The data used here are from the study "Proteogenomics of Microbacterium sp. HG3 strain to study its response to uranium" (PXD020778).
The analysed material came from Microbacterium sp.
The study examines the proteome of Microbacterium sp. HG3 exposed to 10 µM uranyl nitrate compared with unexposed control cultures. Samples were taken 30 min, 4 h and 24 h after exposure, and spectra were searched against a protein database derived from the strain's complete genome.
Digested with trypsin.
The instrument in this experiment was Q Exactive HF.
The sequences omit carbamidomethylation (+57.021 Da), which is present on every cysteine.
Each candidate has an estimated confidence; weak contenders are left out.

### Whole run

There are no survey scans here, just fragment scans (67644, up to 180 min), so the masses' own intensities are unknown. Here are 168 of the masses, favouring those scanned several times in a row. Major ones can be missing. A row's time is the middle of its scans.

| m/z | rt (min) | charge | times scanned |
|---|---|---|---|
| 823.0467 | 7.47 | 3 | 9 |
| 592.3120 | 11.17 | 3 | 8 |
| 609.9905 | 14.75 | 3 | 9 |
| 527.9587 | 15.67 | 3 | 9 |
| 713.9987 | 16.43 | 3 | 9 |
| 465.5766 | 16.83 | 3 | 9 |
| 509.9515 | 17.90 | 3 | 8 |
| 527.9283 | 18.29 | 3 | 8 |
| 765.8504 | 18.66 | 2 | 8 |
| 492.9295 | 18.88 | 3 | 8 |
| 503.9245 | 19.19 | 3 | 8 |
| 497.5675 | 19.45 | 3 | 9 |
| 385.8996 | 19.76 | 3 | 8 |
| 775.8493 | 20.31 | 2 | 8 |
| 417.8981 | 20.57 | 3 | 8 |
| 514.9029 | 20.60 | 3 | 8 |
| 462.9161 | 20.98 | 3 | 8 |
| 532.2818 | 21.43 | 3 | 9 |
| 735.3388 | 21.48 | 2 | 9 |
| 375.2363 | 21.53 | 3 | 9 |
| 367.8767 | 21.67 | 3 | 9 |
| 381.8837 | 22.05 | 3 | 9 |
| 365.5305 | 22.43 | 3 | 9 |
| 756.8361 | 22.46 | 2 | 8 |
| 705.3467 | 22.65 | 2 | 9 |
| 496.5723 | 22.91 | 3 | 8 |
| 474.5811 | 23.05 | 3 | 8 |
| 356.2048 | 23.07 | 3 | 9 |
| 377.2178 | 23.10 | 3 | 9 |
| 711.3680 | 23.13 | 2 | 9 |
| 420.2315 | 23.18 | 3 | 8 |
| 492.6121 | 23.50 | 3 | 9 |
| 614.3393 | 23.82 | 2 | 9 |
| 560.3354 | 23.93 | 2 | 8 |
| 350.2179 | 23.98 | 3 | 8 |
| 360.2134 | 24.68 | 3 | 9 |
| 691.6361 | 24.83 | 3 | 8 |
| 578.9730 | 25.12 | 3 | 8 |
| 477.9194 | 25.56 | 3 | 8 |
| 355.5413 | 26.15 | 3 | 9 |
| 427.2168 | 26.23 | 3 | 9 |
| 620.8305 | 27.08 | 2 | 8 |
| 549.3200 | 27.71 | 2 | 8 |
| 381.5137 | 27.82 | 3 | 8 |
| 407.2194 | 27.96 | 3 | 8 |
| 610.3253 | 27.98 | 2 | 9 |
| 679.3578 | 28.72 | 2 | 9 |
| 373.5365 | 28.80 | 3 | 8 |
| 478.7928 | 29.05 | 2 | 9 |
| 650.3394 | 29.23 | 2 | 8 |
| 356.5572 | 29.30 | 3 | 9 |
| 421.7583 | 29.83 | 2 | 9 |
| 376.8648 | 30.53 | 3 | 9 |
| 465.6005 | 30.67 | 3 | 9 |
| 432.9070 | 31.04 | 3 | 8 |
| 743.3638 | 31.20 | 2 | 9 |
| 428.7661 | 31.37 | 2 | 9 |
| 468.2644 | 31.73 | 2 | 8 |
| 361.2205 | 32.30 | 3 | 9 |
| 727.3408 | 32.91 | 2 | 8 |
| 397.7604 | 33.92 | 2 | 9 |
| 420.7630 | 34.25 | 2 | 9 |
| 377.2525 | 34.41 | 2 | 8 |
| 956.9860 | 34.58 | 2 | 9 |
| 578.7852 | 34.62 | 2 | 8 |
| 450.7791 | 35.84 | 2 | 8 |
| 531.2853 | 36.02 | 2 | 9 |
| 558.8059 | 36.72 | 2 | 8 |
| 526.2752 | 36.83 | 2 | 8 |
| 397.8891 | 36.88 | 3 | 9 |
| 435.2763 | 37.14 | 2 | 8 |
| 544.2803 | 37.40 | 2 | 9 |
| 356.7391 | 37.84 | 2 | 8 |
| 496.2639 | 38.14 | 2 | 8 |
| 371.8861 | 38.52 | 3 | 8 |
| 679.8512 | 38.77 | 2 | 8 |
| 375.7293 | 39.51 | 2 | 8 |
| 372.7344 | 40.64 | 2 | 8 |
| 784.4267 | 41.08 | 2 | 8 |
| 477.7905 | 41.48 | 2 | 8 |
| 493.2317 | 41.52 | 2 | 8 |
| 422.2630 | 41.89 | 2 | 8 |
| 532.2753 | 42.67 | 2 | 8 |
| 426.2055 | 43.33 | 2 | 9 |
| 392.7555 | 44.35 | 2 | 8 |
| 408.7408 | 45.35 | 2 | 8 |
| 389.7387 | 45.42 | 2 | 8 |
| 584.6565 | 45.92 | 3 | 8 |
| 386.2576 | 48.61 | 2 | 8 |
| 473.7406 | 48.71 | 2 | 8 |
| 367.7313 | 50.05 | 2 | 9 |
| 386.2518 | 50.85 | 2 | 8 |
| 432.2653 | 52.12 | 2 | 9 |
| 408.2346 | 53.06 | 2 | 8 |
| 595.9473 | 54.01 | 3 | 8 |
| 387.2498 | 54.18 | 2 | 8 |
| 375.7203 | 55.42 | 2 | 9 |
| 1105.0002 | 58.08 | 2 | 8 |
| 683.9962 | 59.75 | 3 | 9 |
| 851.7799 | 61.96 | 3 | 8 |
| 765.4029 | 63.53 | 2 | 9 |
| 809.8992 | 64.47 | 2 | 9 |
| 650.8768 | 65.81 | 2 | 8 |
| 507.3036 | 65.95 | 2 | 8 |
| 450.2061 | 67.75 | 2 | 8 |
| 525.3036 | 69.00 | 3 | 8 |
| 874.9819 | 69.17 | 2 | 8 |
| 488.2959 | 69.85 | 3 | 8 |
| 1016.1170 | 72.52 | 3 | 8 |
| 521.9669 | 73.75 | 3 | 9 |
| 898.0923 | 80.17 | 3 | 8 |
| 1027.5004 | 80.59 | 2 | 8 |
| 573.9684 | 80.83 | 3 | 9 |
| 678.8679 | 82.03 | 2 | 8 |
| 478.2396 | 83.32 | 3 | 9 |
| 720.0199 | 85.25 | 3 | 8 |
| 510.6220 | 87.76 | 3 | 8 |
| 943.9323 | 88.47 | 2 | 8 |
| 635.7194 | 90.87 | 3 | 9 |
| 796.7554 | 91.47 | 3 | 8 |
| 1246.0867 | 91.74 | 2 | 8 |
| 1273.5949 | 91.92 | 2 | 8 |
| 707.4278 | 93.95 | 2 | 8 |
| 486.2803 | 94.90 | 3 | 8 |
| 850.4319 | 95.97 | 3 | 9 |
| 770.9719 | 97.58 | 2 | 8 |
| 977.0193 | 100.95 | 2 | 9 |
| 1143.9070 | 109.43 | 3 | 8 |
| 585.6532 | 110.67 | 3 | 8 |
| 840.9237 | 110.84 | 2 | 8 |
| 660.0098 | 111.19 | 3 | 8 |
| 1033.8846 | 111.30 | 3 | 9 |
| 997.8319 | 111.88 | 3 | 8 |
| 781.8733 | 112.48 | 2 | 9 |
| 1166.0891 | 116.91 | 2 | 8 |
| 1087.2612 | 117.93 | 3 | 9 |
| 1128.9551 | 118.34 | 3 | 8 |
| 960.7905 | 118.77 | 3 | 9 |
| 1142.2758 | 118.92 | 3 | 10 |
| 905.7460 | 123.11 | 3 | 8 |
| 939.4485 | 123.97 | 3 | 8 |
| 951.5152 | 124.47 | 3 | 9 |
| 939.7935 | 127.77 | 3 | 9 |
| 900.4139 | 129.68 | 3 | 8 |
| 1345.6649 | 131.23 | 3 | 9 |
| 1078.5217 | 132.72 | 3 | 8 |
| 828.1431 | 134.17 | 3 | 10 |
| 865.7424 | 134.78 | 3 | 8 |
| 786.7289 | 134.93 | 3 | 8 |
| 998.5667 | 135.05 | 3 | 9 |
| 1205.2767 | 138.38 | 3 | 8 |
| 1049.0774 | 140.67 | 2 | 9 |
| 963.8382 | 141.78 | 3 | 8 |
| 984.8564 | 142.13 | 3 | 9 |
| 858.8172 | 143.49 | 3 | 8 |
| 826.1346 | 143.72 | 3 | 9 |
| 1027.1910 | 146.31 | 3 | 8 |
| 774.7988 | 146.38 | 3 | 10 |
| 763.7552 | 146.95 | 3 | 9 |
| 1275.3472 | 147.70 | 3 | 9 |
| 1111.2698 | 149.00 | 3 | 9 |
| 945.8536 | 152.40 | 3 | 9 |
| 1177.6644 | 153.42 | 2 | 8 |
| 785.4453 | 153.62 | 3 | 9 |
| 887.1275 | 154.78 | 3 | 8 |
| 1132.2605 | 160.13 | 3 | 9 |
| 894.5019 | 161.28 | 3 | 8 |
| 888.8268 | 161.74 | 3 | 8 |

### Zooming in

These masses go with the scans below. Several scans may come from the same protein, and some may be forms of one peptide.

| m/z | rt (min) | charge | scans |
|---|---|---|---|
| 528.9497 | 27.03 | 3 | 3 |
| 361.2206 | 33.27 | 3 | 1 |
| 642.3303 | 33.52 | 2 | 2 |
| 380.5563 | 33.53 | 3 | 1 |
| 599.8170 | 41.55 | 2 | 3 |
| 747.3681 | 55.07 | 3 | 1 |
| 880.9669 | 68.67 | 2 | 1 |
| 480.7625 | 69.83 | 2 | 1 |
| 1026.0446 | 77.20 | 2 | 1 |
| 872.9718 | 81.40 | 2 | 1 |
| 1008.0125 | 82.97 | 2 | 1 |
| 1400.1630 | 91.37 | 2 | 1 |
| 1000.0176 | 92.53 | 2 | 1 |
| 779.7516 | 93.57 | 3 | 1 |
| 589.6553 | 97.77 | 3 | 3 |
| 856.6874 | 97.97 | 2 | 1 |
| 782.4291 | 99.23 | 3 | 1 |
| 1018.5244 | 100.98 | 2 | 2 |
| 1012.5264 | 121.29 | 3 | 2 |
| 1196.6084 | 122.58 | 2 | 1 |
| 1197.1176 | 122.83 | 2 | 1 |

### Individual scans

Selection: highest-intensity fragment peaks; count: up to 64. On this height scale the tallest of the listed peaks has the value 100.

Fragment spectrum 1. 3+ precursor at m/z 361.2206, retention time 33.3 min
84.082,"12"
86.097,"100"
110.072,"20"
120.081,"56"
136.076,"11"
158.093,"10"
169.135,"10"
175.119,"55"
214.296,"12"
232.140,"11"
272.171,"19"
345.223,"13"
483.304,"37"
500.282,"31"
Candidate peptides:
1. LRPEAGILGR (75%)
From: Polyketide cyclase (RSA3_16870, A0A147F321, Microbacterium testaceum), if the peptide is right
What each peak is: immonium L/I at 86.097 | y(1)-17 at 158.093 | y(1) at 175.119 | y(2) at 232.140 | y(3) at 345.223

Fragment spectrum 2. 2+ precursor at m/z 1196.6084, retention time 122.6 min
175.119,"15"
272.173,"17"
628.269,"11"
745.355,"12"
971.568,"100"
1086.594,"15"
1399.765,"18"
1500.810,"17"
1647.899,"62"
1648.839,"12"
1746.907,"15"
Candidate peptides:
1. EGPSFGAVFTAEIDPSVAVFVPR (90%)
What each peak is: y(1) at 175.119 | y(2) at 272.173 | b(7)-18 at 628.269 | b(8) at 745.355 | y(9) at 971.568 | y(10) at 1086.594 | y(13) at 1399.765 | y(14) at 1500.810 | y(15) at 1647.899

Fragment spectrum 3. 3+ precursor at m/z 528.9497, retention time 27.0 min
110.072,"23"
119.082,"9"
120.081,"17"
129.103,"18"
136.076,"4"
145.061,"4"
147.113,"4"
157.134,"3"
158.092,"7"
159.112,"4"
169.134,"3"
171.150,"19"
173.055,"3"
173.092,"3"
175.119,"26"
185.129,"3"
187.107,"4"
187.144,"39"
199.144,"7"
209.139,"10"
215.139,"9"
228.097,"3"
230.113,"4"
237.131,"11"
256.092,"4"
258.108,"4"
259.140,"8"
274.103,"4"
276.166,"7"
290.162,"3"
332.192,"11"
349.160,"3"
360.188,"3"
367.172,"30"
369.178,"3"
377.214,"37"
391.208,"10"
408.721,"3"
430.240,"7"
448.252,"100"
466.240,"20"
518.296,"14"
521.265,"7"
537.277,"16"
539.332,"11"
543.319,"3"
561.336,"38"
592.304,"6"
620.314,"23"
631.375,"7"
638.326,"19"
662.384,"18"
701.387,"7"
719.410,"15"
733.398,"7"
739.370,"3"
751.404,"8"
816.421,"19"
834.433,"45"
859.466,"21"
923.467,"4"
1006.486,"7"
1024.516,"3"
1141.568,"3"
Candidate peptides:
1. IASDLAMPVGSIGPTR (40%)
What each peak is: a(2) at 157.134 | y(1)-17 at 158.092 | y(1) at 175.119 | b(2) at 185.129 | y(2)-17 at 259.140 | y(2) at 276.166 | b(4)-18 at 369.178 | y(4) at 430.240 | y(5) at 543.319 | b(11)-18 at 1024.516

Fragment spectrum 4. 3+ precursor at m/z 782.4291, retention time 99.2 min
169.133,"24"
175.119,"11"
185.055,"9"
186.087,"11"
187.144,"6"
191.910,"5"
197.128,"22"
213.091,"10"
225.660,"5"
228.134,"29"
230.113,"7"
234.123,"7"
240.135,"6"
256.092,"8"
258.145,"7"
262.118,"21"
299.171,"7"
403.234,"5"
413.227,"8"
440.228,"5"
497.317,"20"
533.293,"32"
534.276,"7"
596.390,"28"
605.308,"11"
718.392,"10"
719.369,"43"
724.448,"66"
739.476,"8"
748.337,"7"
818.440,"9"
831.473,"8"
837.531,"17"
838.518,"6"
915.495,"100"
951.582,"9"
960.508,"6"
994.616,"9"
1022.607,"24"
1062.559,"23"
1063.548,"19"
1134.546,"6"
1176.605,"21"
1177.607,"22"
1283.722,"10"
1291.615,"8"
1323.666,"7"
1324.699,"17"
Candidate peptides:
1. LRGVAVQINAFNFPVWGSLEK (99%)
What each peak is: int PV-28 at 169.133 | int NA at 186.087 | int PV at 197.128 | int VQ at 228.134 | int FN-28 at 234.123 | y(2)-18 at 258.145 | int FN at 262.118 | int AVQ at 299.171 | int PVWG at 440.228 | b(5) at 497.317 | y(5) at 533.293 | b(6) at 596.390 | y(6) at 719.369 | b(7) at 724.448 | y(7) at 818.440 | b(8) at 837.531 | y(8) at 915.495 | b(9) at 951.582 | y(17)^2+ at 960.508 | a(10) at 994.616 | b(10) at 1022.607 | y(9) at 1062.559 | y(10) at 1176.605 | y(10) 13C at 1177.607 | b(12) at 1283.722 | y(11) at 1323.666

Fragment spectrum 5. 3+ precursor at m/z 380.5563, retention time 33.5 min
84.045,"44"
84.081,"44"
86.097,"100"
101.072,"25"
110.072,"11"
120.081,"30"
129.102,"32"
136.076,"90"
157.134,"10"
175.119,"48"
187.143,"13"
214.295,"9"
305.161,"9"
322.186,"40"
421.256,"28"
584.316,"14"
Candidate peptides:
1. KLVSQYVFR (99%)
From: Nitroreductase family protein (PWF71_02500, A0AAJ6APJ5, Microbacterium maritypicum)
What each peak is: immonium Q-17 at 84.045 | immonium K-17 at 84.081 | immonium L/I at 86.097 | immonium Q at 101.072 | immonium F at 120.081 | immonium Y at 136.076 | y(1) at 175.119 | y(2)-17 at 305.161 | y(2) at 322.186 | y(3) at 421.256 | y(4) at 584.316

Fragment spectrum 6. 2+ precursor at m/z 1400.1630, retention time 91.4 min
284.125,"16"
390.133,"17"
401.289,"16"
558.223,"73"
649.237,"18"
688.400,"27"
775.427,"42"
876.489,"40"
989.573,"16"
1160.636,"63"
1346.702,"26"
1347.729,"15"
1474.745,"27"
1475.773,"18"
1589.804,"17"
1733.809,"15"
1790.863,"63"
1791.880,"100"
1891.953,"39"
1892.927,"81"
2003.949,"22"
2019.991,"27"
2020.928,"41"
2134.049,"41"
Candidate peptides:
1. QYDCVLQTGGSDQWGNLTSGTELIR as its M+1 isotope (80%)
What each peak is: b(3)-17 at 390.133 | y(3) at 401.289 | b(5)-17 at 649.237 | y(6) at 688.400 | y(7) at 775.427 | y(8) at 876.489 | y(9) at 989.573 | y(11) at 1160.636 | y(12) at 1346.702 | y(13) at 1474.745 | y(14) at 1589.804 | y(17) at 1790.863 | y(17) 13C at 1791.880 | y(19) at 2019.991

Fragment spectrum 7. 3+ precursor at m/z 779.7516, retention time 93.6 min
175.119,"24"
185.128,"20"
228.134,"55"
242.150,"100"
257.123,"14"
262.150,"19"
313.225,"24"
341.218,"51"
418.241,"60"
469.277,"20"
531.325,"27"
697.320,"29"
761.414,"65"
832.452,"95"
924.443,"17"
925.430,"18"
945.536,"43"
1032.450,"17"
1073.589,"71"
Candidate peptides:
1. AGLVQPGEGINEVQLATELGVSR (99%)
From: GntR family transcriptional regulator (F6W70_11030, A0AAD3ZXJ8, Microbacterium maritypicum)
What each peak is: y(1) at 175.119 | int LA at 185.128 | int VQ at 228.134 | b(3) at 242.150 | y(2) at 262.150 | a(4) at 313.225 | b(4) at 341.218 | y(4) at 418.241 | b(5) at 469.277 | y(5) at 531.325 | y(7) at 761.414 | y(8) at 832.452 | y(9) at 945.536 | y(10) at 1073.589

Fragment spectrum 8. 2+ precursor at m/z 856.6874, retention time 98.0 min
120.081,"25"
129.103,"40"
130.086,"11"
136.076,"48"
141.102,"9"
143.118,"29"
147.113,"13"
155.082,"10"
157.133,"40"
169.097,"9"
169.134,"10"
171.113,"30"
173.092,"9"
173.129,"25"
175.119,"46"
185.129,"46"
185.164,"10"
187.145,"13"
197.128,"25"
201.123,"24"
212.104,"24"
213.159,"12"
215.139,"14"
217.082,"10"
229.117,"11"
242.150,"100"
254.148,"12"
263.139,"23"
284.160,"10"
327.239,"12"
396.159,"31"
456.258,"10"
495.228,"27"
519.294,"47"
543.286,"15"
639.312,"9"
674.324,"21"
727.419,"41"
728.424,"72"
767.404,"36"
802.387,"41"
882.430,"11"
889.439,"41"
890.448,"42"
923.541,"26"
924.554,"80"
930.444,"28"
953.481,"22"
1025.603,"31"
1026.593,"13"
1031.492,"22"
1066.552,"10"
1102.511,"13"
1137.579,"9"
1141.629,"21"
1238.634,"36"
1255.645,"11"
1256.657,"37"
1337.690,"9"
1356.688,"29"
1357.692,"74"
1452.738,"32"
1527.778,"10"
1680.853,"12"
Candidate peptides: unidentified

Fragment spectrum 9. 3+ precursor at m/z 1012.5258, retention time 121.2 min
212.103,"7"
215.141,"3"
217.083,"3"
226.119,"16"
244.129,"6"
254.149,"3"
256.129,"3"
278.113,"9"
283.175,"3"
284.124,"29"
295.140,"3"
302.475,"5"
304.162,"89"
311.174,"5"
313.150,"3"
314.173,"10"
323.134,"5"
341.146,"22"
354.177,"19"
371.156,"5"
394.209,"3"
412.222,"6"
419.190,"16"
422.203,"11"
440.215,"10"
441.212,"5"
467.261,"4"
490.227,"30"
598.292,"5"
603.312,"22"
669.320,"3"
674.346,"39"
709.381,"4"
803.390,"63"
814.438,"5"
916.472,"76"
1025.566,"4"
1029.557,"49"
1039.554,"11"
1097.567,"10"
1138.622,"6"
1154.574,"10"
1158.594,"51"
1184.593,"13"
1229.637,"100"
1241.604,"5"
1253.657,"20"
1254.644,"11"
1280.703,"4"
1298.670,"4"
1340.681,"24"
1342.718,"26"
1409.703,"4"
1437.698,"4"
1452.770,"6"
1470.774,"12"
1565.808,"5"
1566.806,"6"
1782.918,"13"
Candidate peptides:
1. VGPGESAATLRVDSPQQIAELLEALADER (99%)
What each peak is: int GPG at 212.103 | int TL at 215.141 | int ES at 217.083 | int PQ at 226.119 | int AAT at 244.129 | b(3) at 254.149 | a(4) at 283.175 | int PGE at 284.124 | int SPQ-18 at 295.140 | y(2) at 304.162 | b(4) at 311.174 | int SPQ at 313.150 | int IAE at 314.173 | int GPGE at 341.146 | int PQQ at 354.177 | int PGES at 371.156 | a(5) at 412.222 | y(3) at 419.190 | b(5)-18 at 422.203 | b(5) at 440.215 | int SPQQ at 441.212 | int PQQI at 467.261 | y(4) at 490.227 | b(7) at 598.292 | y(5) at 603.312 | b(8) at 669.320 | y(6) at 674.346 | y(7) at 803.390 | y(8) at 916.472 | y(9) at 1029.557 | b(11) at 1039.554 | b(12) at 1138.622 | y(10) at 1158.594 | y(11) at 1229.637 | b(13) at 1253.657 | y(24)^2+ at 1298.670 | b(14) at 1340.681 | y(12) at 1342.718 | y(13)-18 at 1452.770 | y(13) at 1470.774 | b(16) at 1565.808 | b(16) 13C at 1566.806 | y(16) at 1782.918

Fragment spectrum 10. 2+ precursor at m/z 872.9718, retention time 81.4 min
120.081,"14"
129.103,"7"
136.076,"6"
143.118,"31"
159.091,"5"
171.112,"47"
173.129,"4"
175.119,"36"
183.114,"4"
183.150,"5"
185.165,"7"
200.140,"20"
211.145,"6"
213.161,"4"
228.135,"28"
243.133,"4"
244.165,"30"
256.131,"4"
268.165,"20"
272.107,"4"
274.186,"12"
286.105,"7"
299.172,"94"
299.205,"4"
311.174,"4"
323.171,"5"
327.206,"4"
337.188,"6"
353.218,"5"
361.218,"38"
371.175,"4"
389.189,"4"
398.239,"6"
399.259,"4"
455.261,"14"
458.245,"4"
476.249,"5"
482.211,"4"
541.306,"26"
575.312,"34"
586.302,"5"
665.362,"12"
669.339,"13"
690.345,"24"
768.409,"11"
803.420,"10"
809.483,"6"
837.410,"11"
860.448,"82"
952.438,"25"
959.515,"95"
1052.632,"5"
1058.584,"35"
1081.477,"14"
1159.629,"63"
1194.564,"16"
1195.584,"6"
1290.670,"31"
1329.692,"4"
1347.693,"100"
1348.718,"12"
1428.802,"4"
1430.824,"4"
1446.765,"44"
Candidate peptides:
1. AVQVGMTVVGLDVDSVR (90%)
What each peak is: a(2) at 143.118 | b(2) at 171.112 | y(1) at 175.119 | int VQ-28 at 200.140 | int VQ at 228.135 | y(2) at 274.186 | b(3) at 299.172 | y(3) at 361.218 | b(4) at 398.239 | b(5) at 455.261 | y(4) at 476.249 | y(5) at 575.312 | b(6) at 586.302 | b(7)-18 at 669.339 | y(6) at 690.345 | b(8)-18 at 768.409 | y(7) at 803.420 | y(8) at 860.448 | y(9) at 959.515 | y(10) at 1058.584 | y(11) at 1159.629 | y(12) at 1290.670 | y(13)-18 at 1329.692 | y(13) at 1347.693 | y(14) at 1446.765

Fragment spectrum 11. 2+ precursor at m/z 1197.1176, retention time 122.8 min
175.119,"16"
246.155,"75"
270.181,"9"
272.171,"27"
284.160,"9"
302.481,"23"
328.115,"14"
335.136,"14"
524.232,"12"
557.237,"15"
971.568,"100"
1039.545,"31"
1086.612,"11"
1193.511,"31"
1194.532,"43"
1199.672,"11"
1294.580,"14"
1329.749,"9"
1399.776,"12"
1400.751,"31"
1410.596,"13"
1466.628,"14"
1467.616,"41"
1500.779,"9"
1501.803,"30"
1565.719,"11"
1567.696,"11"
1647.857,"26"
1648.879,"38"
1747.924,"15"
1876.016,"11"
Candidate peptides:
1. EGPSFGAVFTAEIDPSVAVFVPR as its M+1 isotope (90%)
What each peak is: y(1) at 175.119 | int VAV at 270.181 | y(2) at 272.171 | int PSV at 284.160 | b(6)-18 at 557.237 | y(9) at 971.568 | y(10) at 1086.612 | y(11) at 1199.672 | y(13) at 1399.776 | y(14) at 1500.779 | y(15) at 1647.857

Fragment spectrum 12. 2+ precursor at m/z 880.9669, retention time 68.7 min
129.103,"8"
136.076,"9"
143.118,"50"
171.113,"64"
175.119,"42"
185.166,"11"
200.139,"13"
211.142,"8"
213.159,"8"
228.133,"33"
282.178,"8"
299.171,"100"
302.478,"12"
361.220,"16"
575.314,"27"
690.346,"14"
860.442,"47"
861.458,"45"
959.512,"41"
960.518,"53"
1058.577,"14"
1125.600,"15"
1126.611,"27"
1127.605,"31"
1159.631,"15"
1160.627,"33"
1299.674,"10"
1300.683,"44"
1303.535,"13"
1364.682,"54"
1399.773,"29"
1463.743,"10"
Compared with scan 10, this peptide measures about 15.99 Da heavier. Recurring here: that scan's y(1), y(3), y(5), y(6), y(8), y(9), y(10) and y(11).
Candidate peptides:
1. AVQVGM[+15.9949]TVVGLDVDSVR (99%)
What each peak is: a(2) at 143.118 | b(2) at 171.113 | y(1) at 175.119 | int VQ-28 at 200.139 | int VQ at 228.133 | b(3) at 299.171 | y(3) at 361.220 | y(5) at 575.314 | y(6) at 690.346 | y(8) at 860.442 | y(9) at 959.512 | y(10) at 1058.577 | y(11) at 1159.631

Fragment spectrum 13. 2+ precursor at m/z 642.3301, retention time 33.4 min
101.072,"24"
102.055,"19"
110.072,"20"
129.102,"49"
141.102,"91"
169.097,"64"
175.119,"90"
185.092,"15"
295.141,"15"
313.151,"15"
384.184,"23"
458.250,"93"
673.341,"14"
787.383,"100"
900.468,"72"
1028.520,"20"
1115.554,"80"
Candidate peptides:
1. APSQLNSQPWR (99%)
From: Nitroreductase family protein (PWF71_02500, A0AAJ6APJ5, Microbacterium maritypicum)
What each peak is: immonium Q at 101.072 | a(2) at 141.102 | b(2) at 169.097 | y(1) at 175.119 | int PS at 185.092 | int PSQ-18 at 295.141 | int PSQ at 313.151 | b(4) at 384.184 | y(3) at 458.250 | y(5) at 673.341 | y(6) at 787.383 | y(7) at 900.468 | y(8) at 1028.520 | y(9) at 1115.554

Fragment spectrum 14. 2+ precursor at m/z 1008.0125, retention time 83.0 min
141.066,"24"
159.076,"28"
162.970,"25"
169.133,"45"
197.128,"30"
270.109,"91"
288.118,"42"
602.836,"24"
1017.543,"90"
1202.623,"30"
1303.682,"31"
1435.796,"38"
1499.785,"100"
Candidate peptides:
1. GTEIDPVTGQPVELM[+15.9949]WVK (90%)
What each peak is: b(2)-18 at 141.066 | b(2) at 159.076 | int PV-28 at 169.133 | int PV at 197.128 | b(3)-18 at 270.109 | b(3) at 288.118 | y(8) at 1017.543 | y(10) at 1202.623 | y(13)-64 at 1435.796 | y(13) at 1499.785

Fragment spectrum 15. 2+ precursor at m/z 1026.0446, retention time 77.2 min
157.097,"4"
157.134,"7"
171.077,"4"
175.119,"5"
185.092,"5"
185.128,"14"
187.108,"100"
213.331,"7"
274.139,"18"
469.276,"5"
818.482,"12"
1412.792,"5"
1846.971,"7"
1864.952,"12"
Candidate peptides:
1. AIVNAVLHPGPELTTYTSPA (90%)
What each peak is: int SP-28 at 157.097 | a(2) at 157.134 | int SP at 185.092 | b(2) at 185.128 | y(2) at 187.108 | y(3) at 274.139 | b(5) at 469.276 | b(8) at 818.482 | b(14) at 1412.792 | b(18)-18 at 1846.971

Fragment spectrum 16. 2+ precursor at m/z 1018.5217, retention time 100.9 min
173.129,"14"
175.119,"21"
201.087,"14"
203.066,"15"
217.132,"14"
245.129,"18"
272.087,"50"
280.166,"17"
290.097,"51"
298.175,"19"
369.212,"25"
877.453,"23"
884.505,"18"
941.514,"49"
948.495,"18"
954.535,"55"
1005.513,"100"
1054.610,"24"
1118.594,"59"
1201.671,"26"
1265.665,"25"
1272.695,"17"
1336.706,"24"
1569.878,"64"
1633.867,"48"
Candidate peptides:
1. SDSLPSLAFLGAGSM[+15.9949]GGAILR (90%)
What each peak is: y(1) at 175.119 | b(2) at 203.066 | b(3)-18 at 272.087 | int SLP-18 at 280.166 | b(3) at 290.097 | int SLP at 298.175 | int PSLA at 369.212 | y(9) at 877.453 | y(11)-64 at 941.514 | y(10) at 948.495 | y(11) at 1005.513 | y(12) at 1118.594 | y(13)-64 at 1201.671 | y(13) at 1265.665 | y(14)-64 at 1272.695 | y(14) at 1336.706 | y(17)-64 at 1569.878 | y(17) at 1633.867

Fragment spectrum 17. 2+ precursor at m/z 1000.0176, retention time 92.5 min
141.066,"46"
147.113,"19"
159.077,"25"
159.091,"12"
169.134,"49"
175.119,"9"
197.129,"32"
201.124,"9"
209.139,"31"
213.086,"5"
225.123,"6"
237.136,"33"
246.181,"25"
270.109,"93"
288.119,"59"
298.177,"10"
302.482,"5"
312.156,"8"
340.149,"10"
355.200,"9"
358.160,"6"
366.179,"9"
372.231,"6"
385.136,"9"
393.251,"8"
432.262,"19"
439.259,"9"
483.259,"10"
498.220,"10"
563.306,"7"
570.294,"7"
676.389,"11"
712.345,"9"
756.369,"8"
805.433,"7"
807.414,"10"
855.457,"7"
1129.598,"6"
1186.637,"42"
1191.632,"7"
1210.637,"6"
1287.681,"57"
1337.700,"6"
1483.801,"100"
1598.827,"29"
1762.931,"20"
Against scan 14, the neutral mass is about 15.99 Da lighter. The peaks in common include scan 14's b(2) and b(3). Moved by the same mass: scan 14's y(10) to 1186.637, y(13) to 1483.801.
Candidate peptides:
1. GTEIDPVTGQPVELMWVK (99%)
What each peak is: b(2)-18 at 141.066 | y(1) at 147.113 | b(2) at 159.077 | immonium W at 159.091 | int PV-28 at 169.134 | int PV at 197.129 | int VT at 201.124 | int DP at 213.086 | y(2) at 246.181 | b(3)-18 at 270.109 | b(3) at 288.119 | int PVT at 298.177 | int DPV at 312.156 | int EID-18 at 340.149 | int PVTG at 355.200 | int EID at 358.160 | y(3) at 432.262 | int PVEL at 439.259 | int PVTGQ at 483.259 | b(5)-18 at 498.220 | y(4) at 563.306 | int PVELM at 570.294 | y(5) at 676.389 | b(7) at 712.345 | y(6) at 805.433 | y(9) at 1129.598 | y(10) at 1186.637 | y(11) at 1287.681 | y(13) at 1483.801 | y(14) at 1598.827

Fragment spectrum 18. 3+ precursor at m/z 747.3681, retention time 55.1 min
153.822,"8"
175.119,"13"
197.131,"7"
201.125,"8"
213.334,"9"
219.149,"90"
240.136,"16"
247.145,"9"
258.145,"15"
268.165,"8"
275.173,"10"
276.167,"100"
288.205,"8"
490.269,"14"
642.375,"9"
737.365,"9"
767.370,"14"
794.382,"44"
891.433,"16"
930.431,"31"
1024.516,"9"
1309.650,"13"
Candidate peptides:
1. FVPFREDLFASHGGGYNAQK (90%)
What each peak is: int VP at 197.131 | a(2) at 219.149 | b(2) at 247.145 | y(2)-17 at 258.145 | y(2) at 275.173 | y(7) at 737.365 | y(8) at 794.382 | b(7) at 891.433 | b(11) at 1309.650

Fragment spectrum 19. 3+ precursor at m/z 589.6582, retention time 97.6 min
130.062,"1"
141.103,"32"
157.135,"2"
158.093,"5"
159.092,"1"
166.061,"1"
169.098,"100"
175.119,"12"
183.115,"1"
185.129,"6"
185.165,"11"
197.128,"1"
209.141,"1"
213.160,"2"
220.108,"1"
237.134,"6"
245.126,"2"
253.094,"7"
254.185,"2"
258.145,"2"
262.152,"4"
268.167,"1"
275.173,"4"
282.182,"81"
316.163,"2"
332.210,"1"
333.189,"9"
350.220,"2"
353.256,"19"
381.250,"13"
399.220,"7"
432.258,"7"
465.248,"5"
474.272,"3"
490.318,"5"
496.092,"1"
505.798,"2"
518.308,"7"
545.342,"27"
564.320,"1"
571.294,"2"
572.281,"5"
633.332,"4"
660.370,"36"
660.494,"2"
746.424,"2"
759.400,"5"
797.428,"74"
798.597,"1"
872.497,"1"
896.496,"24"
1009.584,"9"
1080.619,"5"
Candidate peptides:
1. SEVKALRDAHAELTAR (20%)
2. VLDPVIEELGLDTTPR (15%)
More than one peptide fits the precursor and some of the fragments.
What each peak is (best match): y(1)-17 at 158.093 | y(1) at 175.119 | b(5)^2+ at 258.145 | y(7)^2+ at 399.220 | y(6) at 660.370 | y(7) at 797.428

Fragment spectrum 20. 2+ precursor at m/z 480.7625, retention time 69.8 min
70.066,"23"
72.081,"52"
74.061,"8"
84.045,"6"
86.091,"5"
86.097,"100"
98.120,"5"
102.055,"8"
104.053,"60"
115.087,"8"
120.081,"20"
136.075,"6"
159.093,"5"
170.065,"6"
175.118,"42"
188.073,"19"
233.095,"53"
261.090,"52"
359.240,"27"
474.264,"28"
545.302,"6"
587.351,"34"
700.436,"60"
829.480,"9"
Candidate peptides:
1. MELLDAIR (99%)
From: Nitroreductase family protein (PWF71_02500, A0AAJ6APJ5, Microbacterium maritypicum)
What each peak is: immonium E-18 at 84.045 | immonium L/I at 86.097 | immonium E at 102.055 | immonium M at 104.053 | y(1) at 175.118 | a(2) at 233.095 | b(2) at 261.090 | y(3) at 359.240 | y(4) at 474.264 | y(5) at 587.351 | y(6) at 700.436 | y(7) at 829.480

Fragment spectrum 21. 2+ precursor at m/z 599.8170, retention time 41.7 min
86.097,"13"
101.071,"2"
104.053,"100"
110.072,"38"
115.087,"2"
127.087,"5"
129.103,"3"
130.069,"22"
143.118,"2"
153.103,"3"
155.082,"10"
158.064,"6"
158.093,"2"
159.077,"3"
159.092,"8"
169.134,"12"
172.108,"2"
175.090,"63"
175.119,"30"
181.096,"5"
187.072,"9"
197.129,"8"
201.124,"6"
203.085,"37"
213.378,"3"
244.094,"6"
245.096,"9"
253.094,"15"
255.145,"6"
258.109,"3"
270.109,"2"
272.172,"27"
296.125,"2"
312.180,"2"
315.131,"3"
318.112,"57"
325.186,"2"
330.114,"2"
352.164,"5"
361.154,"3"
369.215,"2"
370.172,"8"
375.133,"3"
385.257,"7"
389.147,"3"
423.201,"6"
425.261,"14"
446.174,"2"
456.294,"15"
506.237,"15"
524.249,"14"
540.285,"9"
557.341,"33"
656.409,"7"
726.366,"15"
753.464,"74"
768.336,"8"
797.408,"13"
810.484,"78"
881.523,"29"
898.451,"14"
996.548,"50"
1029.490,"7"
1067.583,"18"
Candidate peptides:
1. MADAGPVTALPR (99%)
What each peak is: immonium L/I at 86.097 | immonium M at 104.053 | int GP-28 at 127.087 | int GP at 155.082 | y(1)-17 at 158.093 | int AD-28 at 159.077 | int PV-28 at 169.134 | a(2) at 175.090 | y(1) at 175.119 | int AD at 187.072 | int PV at 197.129 | int VT at 201.124 | b(2) at 203.085 | int DAG at 244.094 | y(2)-17 at 255.145 | int ADA at 258.109 | y(2) at 272.172 | int ADAG at 315.131 | b(3) at 318.112 | int AGPV at 325.186 | a(4) at 361.154 | int PVTA at 369.215 | y(3) at 385.257 | b(4) at 389.147 | b(5) at 446.174 | y(4) at 456.294 | y(5) at 557.341 | y(6) at 656.409 | y(7) at 753.464 | y(8) at 810.484 | y(9) at 881.523 | y(10) at 996.548 | y(11) at 1067.583
Looks chimeric with: HDVATPM[+15.9949]MTAWDLHR, charge 3, m/z 599.61; its peaks: b(2) at 253.094 | y(2) at 312.180 | b(3) at 352.164 | b(4) at 423.201 | y(3) at 425.261 | b(5) at 524.249 | y(4) at 540.285 | y(5) at 726.366 | b(7) at 768.336 | y(6) at 797.408 | y(7) at 898.451 | y(8) at 1029.490

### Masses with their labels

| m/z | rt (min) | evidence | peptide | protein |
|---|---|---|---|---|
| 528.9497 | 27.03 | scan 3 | IASDLAMPVGSIGPTR (only a guess) | - |
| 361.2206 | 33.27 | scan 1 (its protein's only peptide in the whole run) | LRPEAGILGR (uncertain) | Polyketide cyclase (A0A147F321), if the peptide is right (rests on one peptide) |
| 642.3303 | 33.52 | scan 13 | APSQLNSQPWR | Nitroreductase family protein (A0AAJ6APJ5) |
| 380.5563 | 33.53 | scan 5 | KLVSQYVFR | Nitroreductase family protein (A0AAJ6APJ5) |
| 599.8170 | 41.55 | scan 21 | MADAGPVTALPR | - |
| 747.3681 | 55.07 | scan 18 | FVPFREDLFASHGGGYNAQK | - |
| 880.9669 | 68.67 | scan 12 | AVQVGM[+15.9949]TVVGLDVDSVR | - |
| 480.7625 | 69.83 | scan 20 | MELLDAIR | Nitroreductase family protein (A0AAJ6APJ5) |
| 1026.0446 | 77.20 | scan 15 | AIVNAVLHPGPELTTYTSPA | - |
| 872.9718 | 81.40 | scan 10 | AVQVGMTVVGLDVDSVR | - |
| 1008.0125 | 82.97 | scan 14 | GTEIDPVTGQPVELM[+15.9949]WVK | - |
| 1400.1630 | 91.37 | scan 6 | QYDCVLQTGGSDQWGNLTSGTELIR as its M+1 isotope (uncertain) | - |
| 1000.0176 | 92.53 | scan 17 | GTEIDPVTGQPVELMWVK | - |
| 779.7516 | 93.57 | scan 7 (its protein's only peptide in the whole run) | AGLVQPGEGINEVQLATELGVSR | GntR family transcriptional regulator (A0AAD3ZXJ8) (rests on one peptide) |
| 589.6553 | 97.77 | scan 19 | SEVKALRDAHAELTAR (only a guess) | - |
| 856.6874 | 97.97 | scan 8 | not assigned | - |
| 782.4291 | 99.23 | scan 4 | LRGVAVQINAFNFPVWGSLEK | - |
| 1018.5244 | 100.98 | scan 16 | SDSLPSLAFLGAGSM[+15.9949]GGAILR | - |
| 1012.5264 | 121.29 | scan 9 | VGPGESAATLRVDSPQQIAELLEALADER | - |
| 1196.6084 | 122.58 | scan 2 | EGPSFGAVFTAEIDPSVAVFVPR | - |
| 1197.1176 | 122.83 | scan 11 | EGPSFGAVFTAEIDPSVAVFVPR as its M+1 isotope | - |

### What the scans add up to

- Scans 5, 13 and 20: 3 peptides of Nitroreductase family protein (PWF71_02500, A0AAJ6APJ5, Microbacterium maritypicum). These scans cover residues 1-8, 37-47 and 243-251 of its 279 residues.